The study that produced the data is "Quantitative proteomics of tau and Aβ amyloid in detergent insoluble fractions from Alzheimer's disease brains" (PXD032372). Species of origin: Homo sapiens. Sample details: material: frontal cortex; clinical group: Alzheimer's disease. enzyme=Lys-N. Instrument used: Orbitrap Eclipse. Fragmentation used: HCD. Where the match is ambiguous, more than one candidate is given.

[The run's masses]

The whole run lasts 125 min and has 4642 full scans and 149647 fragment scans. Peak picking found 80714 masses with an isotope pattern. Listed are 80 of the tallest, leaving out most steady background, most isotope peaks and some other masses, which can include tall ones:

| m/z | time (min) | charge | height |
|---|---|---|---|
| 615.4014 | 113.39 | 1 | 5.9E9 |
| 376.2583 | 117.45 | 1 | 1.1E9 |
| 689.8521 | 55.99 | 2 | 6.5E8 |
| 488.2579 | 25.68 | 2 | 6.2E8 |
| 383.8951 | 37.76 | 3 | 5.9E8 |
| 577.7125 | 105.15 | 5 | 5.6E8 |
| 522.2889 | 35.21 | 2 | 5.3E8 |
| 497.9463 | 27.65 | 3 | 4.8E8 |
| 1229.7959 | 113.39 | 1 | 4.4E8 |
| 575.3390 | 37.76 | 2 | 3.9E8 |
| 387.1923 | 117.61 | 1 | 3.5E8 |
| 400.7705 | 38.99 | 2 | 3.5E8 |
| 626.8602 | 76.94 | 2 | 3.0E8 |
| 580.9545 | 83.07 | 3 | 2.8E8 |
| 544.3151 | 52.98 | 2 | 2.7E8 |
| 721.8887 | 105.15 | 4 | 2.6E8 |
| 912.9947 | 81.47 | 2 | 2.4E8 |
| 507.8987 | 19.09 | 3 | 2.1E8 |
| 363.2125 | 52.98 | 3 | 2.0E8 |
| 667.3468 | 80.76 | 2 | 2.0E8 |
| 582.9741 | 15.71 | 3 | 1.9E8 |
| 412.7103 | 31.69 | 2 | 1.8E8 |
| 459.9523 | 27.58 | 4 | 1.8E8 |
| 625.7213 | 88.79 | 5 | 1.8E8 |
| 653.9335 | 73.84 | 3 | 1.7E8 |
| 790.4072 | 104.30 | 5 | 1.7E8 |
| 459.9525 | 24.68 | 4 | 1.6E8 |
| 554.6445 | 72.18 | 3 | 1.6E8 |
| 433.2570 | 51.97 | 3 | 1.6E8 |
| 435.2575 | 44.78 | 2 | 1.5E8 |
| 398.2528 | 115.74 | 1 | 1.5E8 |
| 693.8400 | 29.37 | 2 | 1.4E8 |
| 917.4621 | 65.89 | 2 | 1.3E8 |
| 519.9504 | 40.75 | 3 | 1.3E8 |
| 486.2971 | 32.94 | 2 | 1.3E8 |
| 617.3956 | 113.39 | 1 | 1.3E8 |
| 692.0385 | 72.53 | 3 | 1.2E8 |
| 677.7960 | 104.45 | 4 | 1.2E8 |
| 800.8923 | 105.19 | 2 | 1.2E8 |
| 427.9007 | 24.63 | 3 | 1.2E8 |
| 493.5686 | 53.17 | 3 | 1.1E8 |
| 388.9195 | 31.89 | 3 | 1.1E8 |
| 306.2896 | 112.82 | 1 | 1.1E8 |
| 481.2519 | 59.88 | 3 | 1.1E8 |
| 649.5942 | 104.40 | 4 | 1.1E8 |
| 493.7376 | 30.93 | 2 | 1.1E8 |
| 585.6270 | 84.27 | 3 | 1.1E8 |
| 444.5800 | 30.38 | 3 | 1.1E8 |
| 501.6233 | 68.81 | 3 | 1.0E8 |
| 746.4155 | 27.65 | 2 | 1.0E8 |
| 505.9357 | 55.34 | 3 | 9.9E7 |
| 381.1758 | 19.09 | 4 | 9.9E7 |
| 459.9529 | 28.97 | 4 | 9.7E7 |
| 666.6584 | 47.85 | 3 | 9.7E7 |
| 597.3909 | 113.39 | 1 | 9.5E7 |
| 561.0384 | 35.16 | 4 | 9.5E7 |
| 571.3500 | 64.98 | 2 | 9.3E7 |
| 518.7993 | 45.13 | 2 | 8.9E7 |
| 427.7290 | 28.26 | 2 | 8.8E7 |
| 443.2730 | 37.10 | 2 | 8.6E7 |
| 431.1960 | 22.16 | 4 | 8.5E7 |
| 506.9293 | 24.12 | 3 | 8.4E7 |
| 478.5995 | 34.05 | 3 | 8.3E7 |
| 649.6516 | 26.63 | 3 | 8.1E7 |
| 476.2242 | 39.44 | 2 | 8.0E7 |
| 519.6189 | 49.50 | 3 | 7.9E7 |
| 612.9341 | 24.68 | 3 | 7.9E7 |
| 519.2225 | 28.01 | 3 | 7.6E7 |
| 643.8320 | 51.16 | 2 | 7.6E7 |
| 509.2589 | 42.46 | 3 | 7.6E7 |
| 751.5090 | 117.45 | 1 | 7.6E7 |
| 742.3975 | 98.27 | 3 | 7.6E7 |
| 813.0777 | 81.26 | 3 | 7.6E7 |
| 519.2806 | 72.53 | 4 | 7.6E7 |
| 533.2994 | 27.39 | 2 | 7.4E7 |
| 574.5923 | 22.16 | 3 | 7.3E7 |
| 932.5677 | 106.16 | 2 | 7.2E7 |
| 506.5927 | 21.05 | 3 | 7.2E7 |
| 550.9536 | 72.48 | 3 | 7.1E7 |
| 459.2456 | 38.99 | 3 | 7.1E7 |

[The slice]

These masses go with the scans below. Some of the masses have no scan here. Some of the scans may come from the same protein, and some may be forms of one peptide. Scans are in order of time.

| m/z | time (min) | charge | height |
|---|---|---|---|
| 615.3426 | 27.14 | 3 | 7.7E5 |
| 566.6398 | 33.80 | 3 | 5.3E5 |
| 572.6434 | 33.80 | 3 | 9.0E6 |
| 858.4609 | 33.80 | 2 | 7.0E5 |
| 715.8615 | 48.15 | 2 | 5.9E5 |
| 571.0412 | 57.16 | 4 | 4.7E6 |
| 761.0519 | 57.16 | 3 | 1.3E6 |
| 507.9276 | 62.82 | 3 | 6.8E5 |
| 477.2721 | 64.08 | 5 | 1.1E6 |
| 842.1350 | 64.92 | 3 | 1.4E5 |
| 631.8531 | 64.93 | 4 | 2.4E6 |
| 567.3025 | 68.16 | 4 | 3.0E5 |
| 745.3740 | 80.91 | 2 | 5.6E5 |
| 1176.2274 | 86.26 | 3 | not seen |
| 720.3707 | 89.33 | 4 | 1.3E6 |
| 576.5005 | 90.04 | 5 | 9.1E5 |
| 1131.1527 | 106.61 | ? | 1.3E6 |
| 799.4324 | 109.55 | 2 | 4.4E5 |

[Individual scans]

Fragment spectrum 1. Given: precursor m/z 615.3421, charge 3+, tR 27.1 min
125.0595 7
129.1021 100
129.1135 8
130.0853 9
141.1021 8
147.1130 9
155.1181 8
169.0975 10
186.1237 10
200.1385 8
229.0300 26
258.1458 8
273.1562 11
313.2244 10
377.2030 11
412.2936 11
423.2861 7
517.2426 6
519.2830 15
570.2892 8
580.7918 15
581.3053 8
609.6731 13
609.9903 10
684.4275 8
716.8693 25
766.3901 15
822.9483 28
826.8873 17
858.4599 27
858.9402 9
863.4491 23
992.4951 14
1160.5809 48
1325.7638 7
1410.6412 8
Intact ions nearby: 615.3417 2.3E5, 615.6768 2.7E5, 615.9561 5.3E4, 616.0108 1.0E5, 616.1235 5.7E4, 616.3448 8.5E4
Best match: KALVSGKPAESSAVAATEK [99%]
Peak identities: 129.1021 [y1-18]; 1160.5809 [y12]; 822.9483 [y17^2]; 858.4599 [y18^2]; 716.8693 [y15^2]; 863.4491 [y9]; 766.3901 [y16^2]; 519.2830 [y5]; 580.7918 [y12^2]; 992.4951 [y10]; 609.6731 [p-17^3]; 273.1562 [internal-SGK]; 377.2030 [y3]; 412.2936 [b4]; 313.2244 [b3]; 169.0975 [internal-PA]; 186.1237 [internal-GK]; 130.0853 [y1-17]; 147.1130 [y1]; 684.4275 [b7]; 200.1385 [b2]; 258.1458 [y2-18]; 141.1021 [internal-PA-28]; 1325.7638 [b14]

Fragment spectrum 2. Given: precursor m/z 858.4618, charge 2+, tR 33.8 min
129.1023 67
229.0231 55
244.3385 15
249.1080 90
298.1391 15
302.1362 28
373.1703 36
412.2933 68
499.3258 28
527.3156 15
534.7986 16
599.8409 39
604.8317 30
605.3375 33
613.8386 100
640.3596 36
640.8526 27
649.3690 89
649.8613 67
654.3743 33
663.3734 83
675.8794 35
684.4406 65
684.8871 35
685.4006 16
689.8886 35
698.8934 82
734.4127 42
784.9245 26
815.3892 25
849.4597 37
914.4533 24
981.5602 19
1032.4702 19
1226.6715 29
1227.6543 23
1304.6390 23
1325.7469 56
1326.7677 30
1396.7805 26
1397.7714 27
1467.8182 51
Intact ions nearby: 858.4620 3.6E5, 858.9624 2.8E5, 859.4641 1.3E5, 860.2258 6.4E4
Compared with scan 1, this peptide measures about 128.10 Da lighter. Recurring here: that scan's b4, b7 and b14. Shifted by that mass: scan 1's y3 to 249.1080 (y2 here), y12 to 1032.4702 (y11 here).
Best match: KALVSGKPAESSAVAATE [99%]
Peak identities: 613.8386 [b13^2]; 249.1080 [y2]; 663.3734 [b14^2]; 698.8934 [b15^2]; 412.2933 [b4]; 684.4406 [b7]; 1325.7469 [b14]; 1467.8182 [b16]; 734.4127 [b16^2]; 849.4597 [p-18^2]; 373.1703 [y4-18]; 689.8886 [b15-18^2]; 605.3375 [b13-17^2]; 654.3743 [b14-18^2]; 604.8317 [b13-18^2]; 1226.6715 [b13]; 302.1362 [y3-18]; 499.3258 [b5]; 1396.7805 [b15]; 784.9245 [b17^2]; 1304.6390 [y14]; 1032.4702 [y11]; 981.5602 [b10]; 534.7986 [b11^2]; 298.1391 [internal-PAE]

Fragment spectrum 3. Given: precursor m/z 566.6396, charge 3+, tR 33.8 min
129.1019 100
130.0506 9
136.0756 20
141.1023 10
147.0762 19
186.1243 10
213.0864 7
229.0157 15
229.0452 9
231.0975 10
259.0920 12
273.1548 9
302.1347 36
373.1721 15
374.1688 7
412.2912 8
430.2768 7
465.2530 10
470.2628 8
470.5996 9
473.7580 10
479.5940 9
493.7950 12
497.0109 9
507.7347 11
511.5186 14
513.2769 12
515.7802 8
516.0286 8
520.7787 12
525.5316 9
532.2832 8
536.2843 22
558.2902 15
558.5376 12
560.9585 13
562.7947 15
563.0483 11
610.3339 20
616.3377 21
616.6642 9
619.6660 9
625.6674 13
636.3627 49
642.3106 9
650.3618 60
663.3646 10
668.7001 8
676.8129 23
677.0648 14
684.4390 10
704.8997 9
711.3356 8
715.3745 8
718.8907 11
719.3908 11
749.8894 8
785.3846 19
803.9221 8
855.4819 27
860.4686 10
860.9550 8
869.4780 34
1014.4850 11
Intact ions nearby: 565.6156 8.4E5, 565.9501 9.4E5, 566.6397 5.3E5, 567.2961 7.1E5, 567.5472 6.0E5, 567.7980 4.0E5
Best match: KALVSGKPAESSAVAATE(-18.01) [30%]; KALVSGKPAESSAVAAT(-18.01)E [10%]
The doubt is over which residue is modified.
Peak identities (top candidate): 302.1347 [y3]; 373.1721 [y4]; 560.9585 [p-17^3]; 1014.4850 [y11]; 684.4390 [b7]; 231.0975 [y2]; 130.0506 [y1]; 749.8894 [y16^2]; 412.2912 [b4]; 213.0864 [y2-18]

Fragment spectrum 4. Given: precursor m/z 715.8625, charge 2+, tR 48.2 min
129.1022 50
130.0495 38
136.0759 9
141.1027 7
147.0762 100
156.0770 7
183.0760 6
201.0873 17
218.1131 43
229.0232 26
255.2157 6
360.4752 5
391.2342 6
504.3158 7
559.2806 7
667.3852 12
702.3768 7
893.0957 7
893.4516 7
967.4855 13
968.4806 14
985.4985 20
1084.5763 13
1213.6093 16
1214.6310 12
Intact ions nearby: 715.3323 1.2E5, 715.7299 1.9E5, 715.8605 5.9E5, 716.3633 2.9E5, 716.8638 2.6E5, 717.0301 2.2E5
Best match: KVYIYSSGSVEAQ [99%]
Peak identities: 147.0762 [y1]; 218.1131 [y2]; 130.0495 [y1-17]; 985.4985 [b9]; 201.0873 [y2-17]; 1213.6093 [b11]; 968.4806 [b9-17]; 967.4855 [b9-18]; 1084.5763 [b10]; 667.3852 [b5]; 136.0759 [Y immonium]; 504.3158 [b4]; 391.2342 [b3]

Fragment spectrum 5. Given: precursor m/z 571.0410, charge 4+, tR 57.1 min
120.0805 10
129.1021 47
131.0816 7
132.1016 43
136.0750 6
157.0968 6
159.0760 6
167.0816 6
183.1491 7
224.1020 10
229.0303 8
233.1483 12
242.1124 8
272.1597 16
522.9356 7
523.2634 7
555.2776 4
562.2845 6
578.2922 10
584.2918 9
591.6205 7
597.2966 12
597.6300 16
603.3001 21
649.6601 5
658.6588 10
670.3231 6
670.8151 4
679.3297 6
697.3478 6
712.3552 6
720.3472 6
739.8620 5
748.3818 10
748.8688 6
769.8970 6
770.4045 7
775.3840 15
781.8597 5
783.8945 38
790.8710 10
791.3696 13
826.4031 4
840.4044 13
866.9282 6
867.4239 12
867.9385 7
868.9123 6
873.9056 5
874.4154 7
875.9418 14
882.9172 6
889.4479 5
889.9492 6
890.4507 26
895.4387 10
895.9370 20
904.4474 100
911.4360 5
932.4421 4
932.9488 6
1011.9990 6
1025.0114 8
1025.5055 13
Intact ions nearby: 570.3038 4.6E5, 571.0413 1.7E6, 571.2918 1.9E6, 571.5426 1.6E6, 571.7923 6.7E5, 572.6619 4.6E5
Best match: KVAFRDC(+57.02)EGRYLAPSGPSGTL [90%]
Peak identities: 904.4474 [b16^2]; 132.1016 [y1]; 783.8945 [b13^2]; 603.3001 [b16^3]; 895.9370 [b16-17^2]; 272.1597 [y3-18]; 775.3840 [b13-17^2]; 875.9418 [b15^2]; 1025.5055 [b19^2 iso1]; 840.4044 [y16^2]; 233.1483 [y2]; 867.4239 [b15-17^2]; 895.4387 [b16-18^2]; 224.1020 [internal-PSG-18]; 748.3818 [b12^2]; 120.0805 [F immonium]; 584.2918 [b15^3]; 242.1124 [internal-PSG]; 1025.0114 [b19^2]; 131.0816 [internal-GT-28]; 522.9356 [b13^3]; 697.3478 [y8-18]; 136.0750 [Y immonium]; 866.9282 [b15-18^2]; 159.0760 [internal-GT]; 739.8620 [b12-17^2]; 555.2776 [b14^3]

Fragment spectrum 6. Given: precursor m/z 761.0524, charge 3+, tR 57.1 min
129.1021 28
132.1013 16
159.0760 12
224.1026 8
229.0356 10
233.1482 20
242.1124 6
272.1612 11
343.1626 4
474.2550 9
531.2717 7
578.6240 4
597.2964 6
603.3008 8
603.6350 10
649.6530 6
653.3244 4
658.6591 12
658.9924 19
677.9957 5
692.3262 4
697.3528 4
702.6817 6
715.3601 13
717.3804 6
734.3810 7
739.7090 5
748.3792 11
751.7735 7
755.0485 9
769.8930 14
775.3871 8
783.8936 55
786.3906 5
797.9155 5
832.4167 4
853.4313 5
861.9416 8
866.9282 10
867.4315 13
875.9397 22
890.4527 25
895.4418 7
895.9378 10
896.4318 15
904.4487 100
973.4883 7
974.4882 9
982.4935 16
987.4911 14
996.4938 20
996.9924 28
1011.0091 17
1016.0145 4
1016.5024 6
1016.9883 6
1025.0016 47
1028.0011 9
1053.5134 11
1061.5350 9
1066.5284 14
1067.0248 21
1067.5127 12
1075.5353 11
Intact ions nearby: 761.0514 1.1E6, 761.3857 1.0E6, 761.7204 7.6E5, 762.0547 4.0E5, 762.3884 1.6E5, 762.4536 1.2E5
Same neutral mass as scan 5, at another charge and at about the same time. Recurring here: scan 5's b12^2, b13^2, b15^2, b16^2, b19^2, y1 and y2.
Best match: KVAFRDC(+57.02)EGRYLAPSGPSGTL [90%]
Peak identities: 904.4487 [b16^2]; 783.8936 [b13^2]; 1025.0016 [b19^2]; 996.9924 [b18^2 iso1]; 875.9397 [b15^2]; 1067.0248 [b20-17^2]; 996.4938 [b18^2]; 233.1482 [y2]; 132.1013 [y1]; 896.4318 [b16-17^2 iso1]; 1066.5284 [b20-18^2]; 987.4911 [b18-18^2]; 715.3601 [y8]; 867.4315 [b15-17^2]; 159.0760 [internal-GT]; 748.3792 [b12^2]; 272.1612 [y3-18]; 1075.5353 [b20^2]; 895.9378 [b16-17^2]; 866.9282 [b15-18^2]; 474.2550 [y5]; 755.0485 [p-18^3]; 224.1026 [internal-PSG-18]; 775.3871 [b13-17^2]; 531.2717 [y6]; 895.4418 [b16-18^2]; 1016.5024 [b19-17^2]; 242.1124 [internal-PSG]; 786.3906 [y9]; 1016.0145 [b19-18^2]; 697.3528 [y8-18]; 343.1626 [internal-PSGT]; 832.4167 [b14^2]

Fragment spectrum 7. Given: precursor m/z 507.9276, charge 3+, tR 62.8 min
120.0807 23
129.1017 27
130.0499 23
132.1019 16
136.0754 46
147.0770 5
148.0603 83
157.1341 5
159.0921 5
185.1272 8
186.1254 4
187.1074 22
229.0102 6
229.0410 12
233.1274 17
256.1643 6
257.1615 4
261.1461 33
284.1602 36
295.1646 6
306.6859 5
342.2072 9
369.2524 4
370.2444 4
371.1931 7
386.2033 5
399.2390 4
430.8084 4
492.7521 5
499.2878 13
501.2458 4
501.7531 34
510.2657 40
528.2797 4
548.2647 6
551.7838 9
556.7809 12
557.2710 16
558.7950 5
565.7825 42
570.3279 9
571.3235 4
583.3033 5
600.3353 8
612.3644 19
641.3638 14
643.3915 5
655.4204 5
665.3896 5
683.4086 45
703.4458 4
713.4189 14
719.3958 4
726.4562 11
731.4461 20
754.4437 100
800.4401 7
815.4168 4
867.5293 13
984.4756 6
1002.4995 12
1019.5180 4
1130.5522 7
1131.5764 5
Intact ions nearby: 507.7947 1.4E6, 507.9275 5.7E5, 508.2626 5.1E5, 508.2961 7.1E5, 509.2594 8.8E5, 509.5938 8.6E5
Best match: KRWELSSDQPYL [99%]
Peak identities: 136.0754 [Y immonium]; 565.7825 [b9^2]; 501.7531 [b8^2]; 557.2710 [b9-17^2]; 132.1019 [y1]; 556.7809 [b9-18^2]; 1002.4995 [b8]; 800.4401 [b6]; 1130.5522 [b9]; 295.1646 [y2]; 492.7521 [b8-18^2]; 159.0921 [W immonium]; 583.3033 [b4-17]

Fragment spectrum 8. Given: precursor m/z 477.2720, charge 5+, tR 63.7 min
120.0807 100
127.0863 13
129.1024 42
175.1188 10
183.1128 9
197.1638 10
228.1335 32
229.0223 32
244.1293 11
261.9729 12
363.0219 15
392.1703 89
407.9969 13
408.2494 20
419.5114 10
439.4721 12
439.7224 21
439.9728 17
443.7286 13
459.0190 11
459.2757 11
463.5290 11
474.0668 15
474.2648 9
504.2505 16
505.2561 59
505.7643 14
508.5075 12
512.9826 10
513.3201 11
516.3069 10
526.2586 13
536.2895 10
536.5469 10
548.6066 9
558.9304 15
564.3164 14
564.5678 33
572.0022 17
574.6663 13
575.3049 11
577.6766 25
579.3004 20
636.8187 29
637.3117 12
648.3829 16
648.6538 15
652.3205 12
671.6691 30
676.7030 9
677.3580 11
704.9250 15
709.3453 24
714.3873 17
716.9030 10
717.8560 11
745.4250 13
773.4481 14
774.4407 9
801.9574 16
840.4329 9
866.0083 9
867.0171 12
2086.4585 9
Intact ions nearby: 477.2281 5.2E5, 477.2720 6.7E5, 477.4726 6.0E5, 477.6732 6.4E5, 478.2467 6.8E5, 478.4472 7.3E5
Best match: KLINRPIIVFRGEHGFIGC(+57.02)R [90%]
Peak identities: 120.0807 [F immonium]; 392.1703 [y3]; 505.2561 [y4]; 577.6766 [b15^3]; 709.3453 [y6]; 714.3873 [y18^3]; 652.3205 [y5]; 513.3201 [b13^3 iso1]; 717.8560 [y12^2]; 175.1188 [y1]; 512.9826 [b13^3]; 866.0083 [b15^2]; 676.7030 [y17^3]

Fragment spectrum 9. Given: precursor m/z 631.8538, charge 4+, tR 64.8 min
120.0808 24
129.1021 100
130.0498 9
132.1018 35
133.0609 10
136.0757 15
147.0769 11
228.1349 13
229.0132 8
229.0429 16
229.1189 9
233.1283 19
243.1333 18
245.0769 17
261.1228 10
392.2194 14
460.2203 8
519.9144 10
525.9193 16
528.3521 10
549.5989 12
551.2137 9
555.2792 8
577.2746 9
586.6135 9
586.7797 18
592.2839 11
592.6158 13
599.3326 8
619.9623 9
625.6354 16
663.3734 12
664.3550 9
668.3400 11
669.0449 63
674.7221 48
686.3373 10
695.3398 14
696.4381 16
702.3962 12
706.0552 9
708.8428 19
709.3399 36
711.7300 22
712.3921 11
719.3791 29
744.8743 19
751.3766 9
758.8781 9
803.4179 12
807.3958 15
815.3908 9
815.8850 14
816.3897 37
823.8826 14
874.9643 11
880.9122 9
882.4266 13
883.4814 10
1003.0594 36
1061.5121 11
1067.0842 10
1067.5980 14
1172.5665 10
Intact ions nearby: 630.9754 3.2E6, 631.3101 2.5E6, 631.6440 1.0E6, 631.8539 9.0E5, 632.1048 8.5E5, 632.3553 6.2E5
Compared with scan 7, this peptide measures about 1002.63 Da heavier. Shared peaks include scan 7's y1. Shifted by that mass, divided by the ion's charge: scan 7's b8^2 to 1003.0594 (b18^2 here), b9^2 to 1067.0842 (b19^2 here).
Best match: KKAVTPAPPIKRWELSSDQPYL [90%]
Peak identities: 129.1021 [b2^2]; 669.0449 [b18^3]; 1003.0594 [b18^2]; 132.1018 [y1]; 711.7300 [b19^3]; 696.4381 [b7]; 136.0757 [Y immonium]; 392.2194 [y3]; 528.3521 [b5]; 1067.0842 [b19^2]

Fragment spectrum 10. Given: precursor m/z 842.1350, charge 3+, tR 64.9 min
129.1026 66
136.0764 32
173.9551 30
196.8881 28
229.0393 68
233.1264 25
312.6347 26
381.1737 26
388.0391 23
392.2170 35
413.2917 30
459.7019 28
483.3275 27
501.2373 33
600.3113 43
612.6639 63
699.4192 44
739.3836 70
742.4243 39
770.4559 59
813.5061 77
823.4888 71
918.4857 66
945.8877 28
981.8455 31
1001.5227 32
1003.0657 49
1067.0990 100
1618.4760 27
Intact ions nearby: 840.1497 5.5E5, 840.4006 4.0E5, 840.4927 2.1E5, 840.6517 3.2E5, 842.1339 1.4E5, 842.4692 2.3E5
Same neutral mass as scan 9, in a different charge state and at about the same time. The peaks in common include scan 9's b2^2, b18^2, b19^2 and y3.
Best match: KKAVTPAPPIKRWELSSDQPYL [60%]
Peak identities: 1067.0990 [b19^2]; 129.1026 [b2^2]; 1003.0657 [b18^2]; 392.2170 [y3]; 136.0764 [Y immonium]

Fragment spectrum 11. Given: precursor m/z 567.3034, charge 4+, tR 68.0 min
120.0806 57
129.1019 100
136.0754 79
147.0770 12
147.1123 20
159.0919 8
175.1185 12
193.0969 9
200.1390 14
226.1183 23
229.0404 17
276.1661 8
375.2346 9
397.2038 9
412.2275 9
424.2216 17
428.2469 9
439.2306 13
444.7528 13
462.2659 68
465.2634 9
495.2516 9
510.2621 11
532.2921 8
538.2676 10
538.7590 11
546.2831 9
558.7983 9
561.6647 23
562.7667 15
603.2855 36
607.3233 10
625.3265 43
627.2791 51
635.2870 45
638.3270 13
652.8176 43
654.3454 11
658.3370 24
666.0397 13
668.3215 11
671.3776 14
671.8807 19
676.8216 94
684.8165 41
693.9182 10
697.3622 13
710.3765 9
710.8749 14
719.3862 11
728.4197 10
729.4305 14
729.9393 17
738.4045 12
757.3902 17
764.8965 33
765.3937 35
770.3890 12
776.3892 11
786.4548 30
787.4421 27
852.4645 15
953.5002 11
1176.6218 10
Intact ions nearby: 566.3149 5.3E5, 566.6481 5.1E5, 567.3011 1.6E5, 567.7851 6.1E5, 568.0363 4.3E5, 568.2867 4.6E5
Best match: KWSVHIAMHPQVNIYSVTR [99%]
Peak identities: 136.0754 [Y immonium]; 462.2659 [y4]; 625.3265 [y5]; 765.3937 [b13^2 iso1]; 764.8965 [b13^2]; 658.3370 [b11^2]; 852.4645 [y7]; 439.2306 [b11^3]; 738.4045 [y6]; 175.1185 [y1]; 953.5002 [b8]; 510.2621 [b13^3]; 607.3233 [y5-18]; 1176.6218 [y10]; 193.0969 [b3-17^2]; 375.2346 [y3]; 159.0919 [W immonium]; 276.1661 [y2]

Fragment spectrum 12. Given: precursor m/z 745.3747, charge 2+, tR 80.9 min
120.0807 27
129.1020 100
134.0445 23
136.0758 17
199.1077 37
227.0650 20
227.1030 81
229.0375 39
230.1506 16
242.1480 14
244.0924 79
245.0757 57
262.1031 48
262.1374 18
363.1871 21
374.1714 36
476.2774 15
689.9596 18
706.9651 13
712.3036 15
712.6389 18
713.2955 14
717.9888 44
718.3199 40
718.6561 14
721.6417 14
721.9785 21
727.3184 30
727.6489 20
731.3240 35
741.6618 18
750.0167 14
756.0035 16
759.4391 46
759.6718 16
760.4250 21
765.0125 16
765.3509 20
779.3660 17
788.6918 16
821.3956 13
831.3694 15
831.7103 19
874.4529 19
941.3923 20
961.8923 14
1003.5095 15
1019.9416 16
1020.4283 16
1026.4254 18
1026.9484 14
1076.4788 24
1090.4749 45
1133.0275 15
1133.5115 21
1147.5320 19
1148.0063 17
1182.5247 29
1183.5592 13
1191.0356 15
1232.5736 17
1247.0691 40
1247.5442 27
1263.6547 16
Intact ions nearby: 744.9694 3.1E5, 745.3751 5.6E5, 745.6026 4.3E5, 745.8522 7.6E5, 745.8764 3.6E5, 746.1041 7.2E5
Best match: PEFLEDPSVLTKD [99%]
Peak identities: 227.1030 [b2]; 759.4391 [y7]; 199.1077 [a2]; 374.1714 [b3]; 731.3240 [b6]; 120.0807 [F immonium]; 134.0445 [y1]; 363.1871 [y3]; 874.4529 [y8]; 262.1374 [y2]; 1263.6547 [y11]; 476.2774 [y4]; 1003.5095 [y9]

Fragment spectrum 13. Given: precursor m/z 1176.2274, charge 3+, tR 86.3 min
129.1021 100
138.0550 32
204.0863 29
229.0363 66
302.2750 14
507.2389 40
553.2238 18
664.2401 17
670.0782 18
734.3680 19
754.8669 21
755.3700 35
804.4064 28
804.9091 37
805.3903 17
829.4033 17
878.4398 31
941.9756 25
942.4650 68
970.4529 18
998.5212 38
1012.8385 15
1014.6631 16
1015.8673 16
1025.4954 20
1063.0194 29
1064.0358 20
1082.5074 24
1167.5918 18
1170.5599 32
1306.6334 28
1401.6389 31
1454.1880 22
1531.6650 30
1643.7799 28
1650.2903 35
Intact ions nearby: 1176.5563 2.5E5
Best match: KVTGTLDAN(+0.98)RSSYDVFQLEFNDGAYNIKDSTG [65%]
Peak identities: 942.4650 [b17^2]; 507.2389 [y5]; 804.9091 [b15^2]; 755.3700 [b14^2]; 1650.2903 [y30^2]; 1170.5599 [p-17^3]; 1401.6389 [y13]; 878.4398 [b16^2]; 1643.7799 [y15]; 1306.6334 [b24-18^2]; 1454.1880 [b26^2]; 1025.4954 [y10]; 734.3680 [y7]

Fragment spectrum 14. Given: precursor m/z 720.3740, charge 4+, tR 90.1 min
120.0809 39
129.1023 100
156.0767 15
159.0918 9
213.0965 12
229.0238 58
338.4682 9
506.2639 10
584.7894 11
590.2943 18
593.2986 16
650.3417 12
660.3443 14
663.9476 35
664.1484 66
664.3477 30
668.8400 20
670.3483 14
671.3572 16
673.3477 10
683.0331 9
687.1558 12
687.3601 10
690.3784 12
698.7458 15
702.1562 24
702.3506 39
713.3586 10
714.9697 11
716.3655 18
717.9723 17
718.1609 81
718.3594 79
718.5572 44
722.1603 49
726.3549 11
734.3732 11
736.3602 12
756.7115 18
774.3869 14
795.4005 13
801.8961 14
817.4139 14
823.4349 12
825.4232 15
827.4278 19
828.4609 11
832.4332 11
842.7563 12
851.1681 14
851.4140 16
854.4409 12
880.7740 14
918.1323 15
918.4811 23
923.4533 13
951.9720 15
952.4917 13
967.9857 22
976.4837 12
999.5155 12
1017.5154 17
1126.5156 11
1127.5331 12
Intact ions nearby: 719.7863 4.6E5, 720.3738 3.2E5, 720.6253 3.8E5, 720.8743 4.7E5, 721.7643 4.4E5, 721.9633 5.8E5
Best match: KLLFGHSTEGDILELVDGHFDTKIGH [90%]
Peak identities: 120.0809 [F immonium]; 593.2986 [b11^2]; 156.0767 [y1]; 817.4139 [y7]; 670.3483 [y6]; 213.0965 [y2]; 734.3732 [y13^2]; 584.7894 [b11-17^2]; 1126.5156 [y10]; 506.2639 [y9^2]

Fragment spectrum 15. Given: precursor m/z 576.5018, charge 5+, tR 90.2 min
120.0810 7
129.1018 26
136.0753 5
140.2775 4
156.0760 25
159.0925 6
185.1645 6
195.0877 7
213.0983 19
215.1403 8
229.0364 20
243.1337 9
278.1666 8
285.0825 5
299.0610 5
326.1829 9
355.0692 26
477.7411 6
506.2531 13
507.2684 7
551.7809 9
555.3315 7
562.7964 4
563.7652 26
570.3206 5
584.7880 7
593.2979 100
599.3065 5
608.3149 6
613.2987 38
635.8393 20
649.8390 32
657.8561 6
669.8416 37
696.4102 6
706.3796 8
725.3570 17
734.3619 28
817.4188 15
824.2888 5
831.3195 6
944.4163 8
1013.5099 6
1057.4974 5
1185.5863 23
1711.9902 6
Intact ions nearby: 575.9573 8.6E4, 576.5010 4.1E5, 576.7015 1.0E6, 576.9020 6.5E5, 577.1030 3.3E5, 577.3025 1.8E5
The same neutral mass as scan 14, at another charge and at about the same time. Shared peaks include scan 14's b11^2, y1, y2, y7, y9^2 and y13^2.
Best match: KLLFGHSTEGDILELVDGHFDTKIGH [99%]
Peak identities: 593.2979 [b11^2]; 613.2987 [y11^2]; 669.8416 [y12^2]; 649.8390 [b12^2]; 734.3619 [y13^2]; 563.7652 [y10^2]; 156.0760 [y1]; 1185.5863 [b11]; 213.0983 [y2]; 725.3570 [y13-18^2]; 817.4188 [y7]; 506.2531 [y9^2]; 326.1829 [y3]; 243.1337 [internal-LE]; 278.1666 [y5^2]; 706.3796 [b13^2]; 215.1403 [internal-LE-28]; 195.0877 [y2-18]; 507.2684 [b9^2]; 120.0810 [F immonium]; 584.7880 [b11-17^2]; 477.7411 [y8^2]; 696.4102 [b6]

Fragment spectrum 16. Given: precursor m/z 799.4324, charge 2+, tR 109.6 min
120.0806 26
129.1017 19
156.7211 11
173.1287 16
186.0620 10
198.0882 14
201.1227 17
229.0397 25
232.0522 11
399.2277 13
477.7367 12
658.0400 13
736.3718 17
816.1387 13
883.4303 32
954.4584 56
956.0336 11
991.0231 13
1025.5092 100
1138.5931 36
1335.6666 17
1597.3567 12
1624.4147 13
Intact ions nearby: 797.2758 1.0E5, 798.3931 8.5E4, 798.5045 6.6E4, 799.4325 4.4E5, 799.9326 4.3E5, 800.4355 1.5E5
Best match: (+42.01)-AALTAEHFAALQSLL [90%]
Peak identities: 1025.5092 [b10]; 954.4584 [b9]; 1138.5931 [b11]; 883.4303 [b8]; 120.0806 [F immonium]; 201.1227 [internal-SL]; 1335.6666 [b13-18]; 736.3718 [b7]; 173.1287 [internal-SL-28]; 399.2277 [b4]; 477.7367 [b9^2]

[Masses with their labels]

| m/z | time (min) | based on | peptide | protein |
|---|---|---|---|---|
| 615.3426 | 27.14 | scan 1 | KALVSGKPAESSAVAATEK | NDUFA7 |
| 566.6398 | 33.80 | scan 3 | KALVSGKPAESSAVAATE(-18.01) (only a guess) | NDUFA7, if the peptide is right |
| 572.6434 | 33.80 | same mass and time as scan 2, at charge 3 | KALVSGKPAESSAVAATE | NDUFA7 |
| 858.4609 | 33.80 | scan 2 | KALVSGKPAESSAVAATE | NDUFA7 |
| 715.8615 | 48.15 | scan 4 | KVYIYSSGSVEAQ | ENOPH1 |
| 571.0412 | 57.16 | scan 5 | KVAFRDC(+57.02)EGRYLAPSGPSGTL | FSCN1 |
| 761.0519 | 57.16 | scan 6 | KVAFRDC(+57.02)EGRYLAPSGPSGTL | FSCN1 |
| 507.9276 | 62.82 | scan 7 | KRWELSSDQPYL | NDUFA7 |
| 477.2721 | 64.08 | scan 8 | KLINRPIIVFRGEHGFIGC(+57.02)R | FSCN1 |
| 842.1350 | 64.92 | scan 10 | KKAVTPAPPIKRWELSSDQPYL (uncertain) | NDUFA7, if the peptide is right |
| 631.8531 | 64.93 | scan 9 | KKAVTPAPPIKRWELSSDQPYL | NDUFA7 |
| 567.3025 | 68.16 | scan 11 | KWSVHIAMHPQVNIYSVTR | FSCN1 |
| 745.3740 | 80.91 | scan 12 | PEFLEDPSVLTKD | TMPO |
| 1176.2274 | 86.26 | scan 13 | KVTGTLDAN(+0.98)RSSYDVFQLEFNDGAYNIKDSTG (uncertain) | FSCN1, if the peptide is right |
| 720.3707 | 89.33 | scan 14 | KLLFGHSTEGDILELVDGHFDTKIGH | ENOPH1 |
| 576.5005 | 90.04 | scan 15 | KLLFGHSTEGDILELVDGHFDTKIGH | ENOPH1 |
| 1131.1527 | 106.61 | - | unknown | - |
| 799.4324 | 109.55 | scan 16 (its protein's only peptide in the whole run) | (+42.01)-AALTAEHFAALQSLL | COMMD9 (rests on one peptide) |

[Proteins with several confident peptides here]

- Scans 1, 2, 7 and 9: 4 peptides of NADH dehydrogenase [ubiquinone] 1 alpha subcomplex subunit 7 (NDUFA7, O95182). These scans cover residues 74-113 of its 113 residues. Scans 3 and 10 may belong here too.
- Scans 4, 14 and 15: 2 peptides of Enolase-phosphatase E1 (ENOPH1, Q9UHY7). These scans cover residues 148-186 of its 261 residues.
- Scans 5, 6, 8 and 11: 3 peptides of Fascin (FSCN1, Q16658). These scans cover residues 131-149, 220-240 and 379-398 of its 493 residues. Scan 13 may belong here too.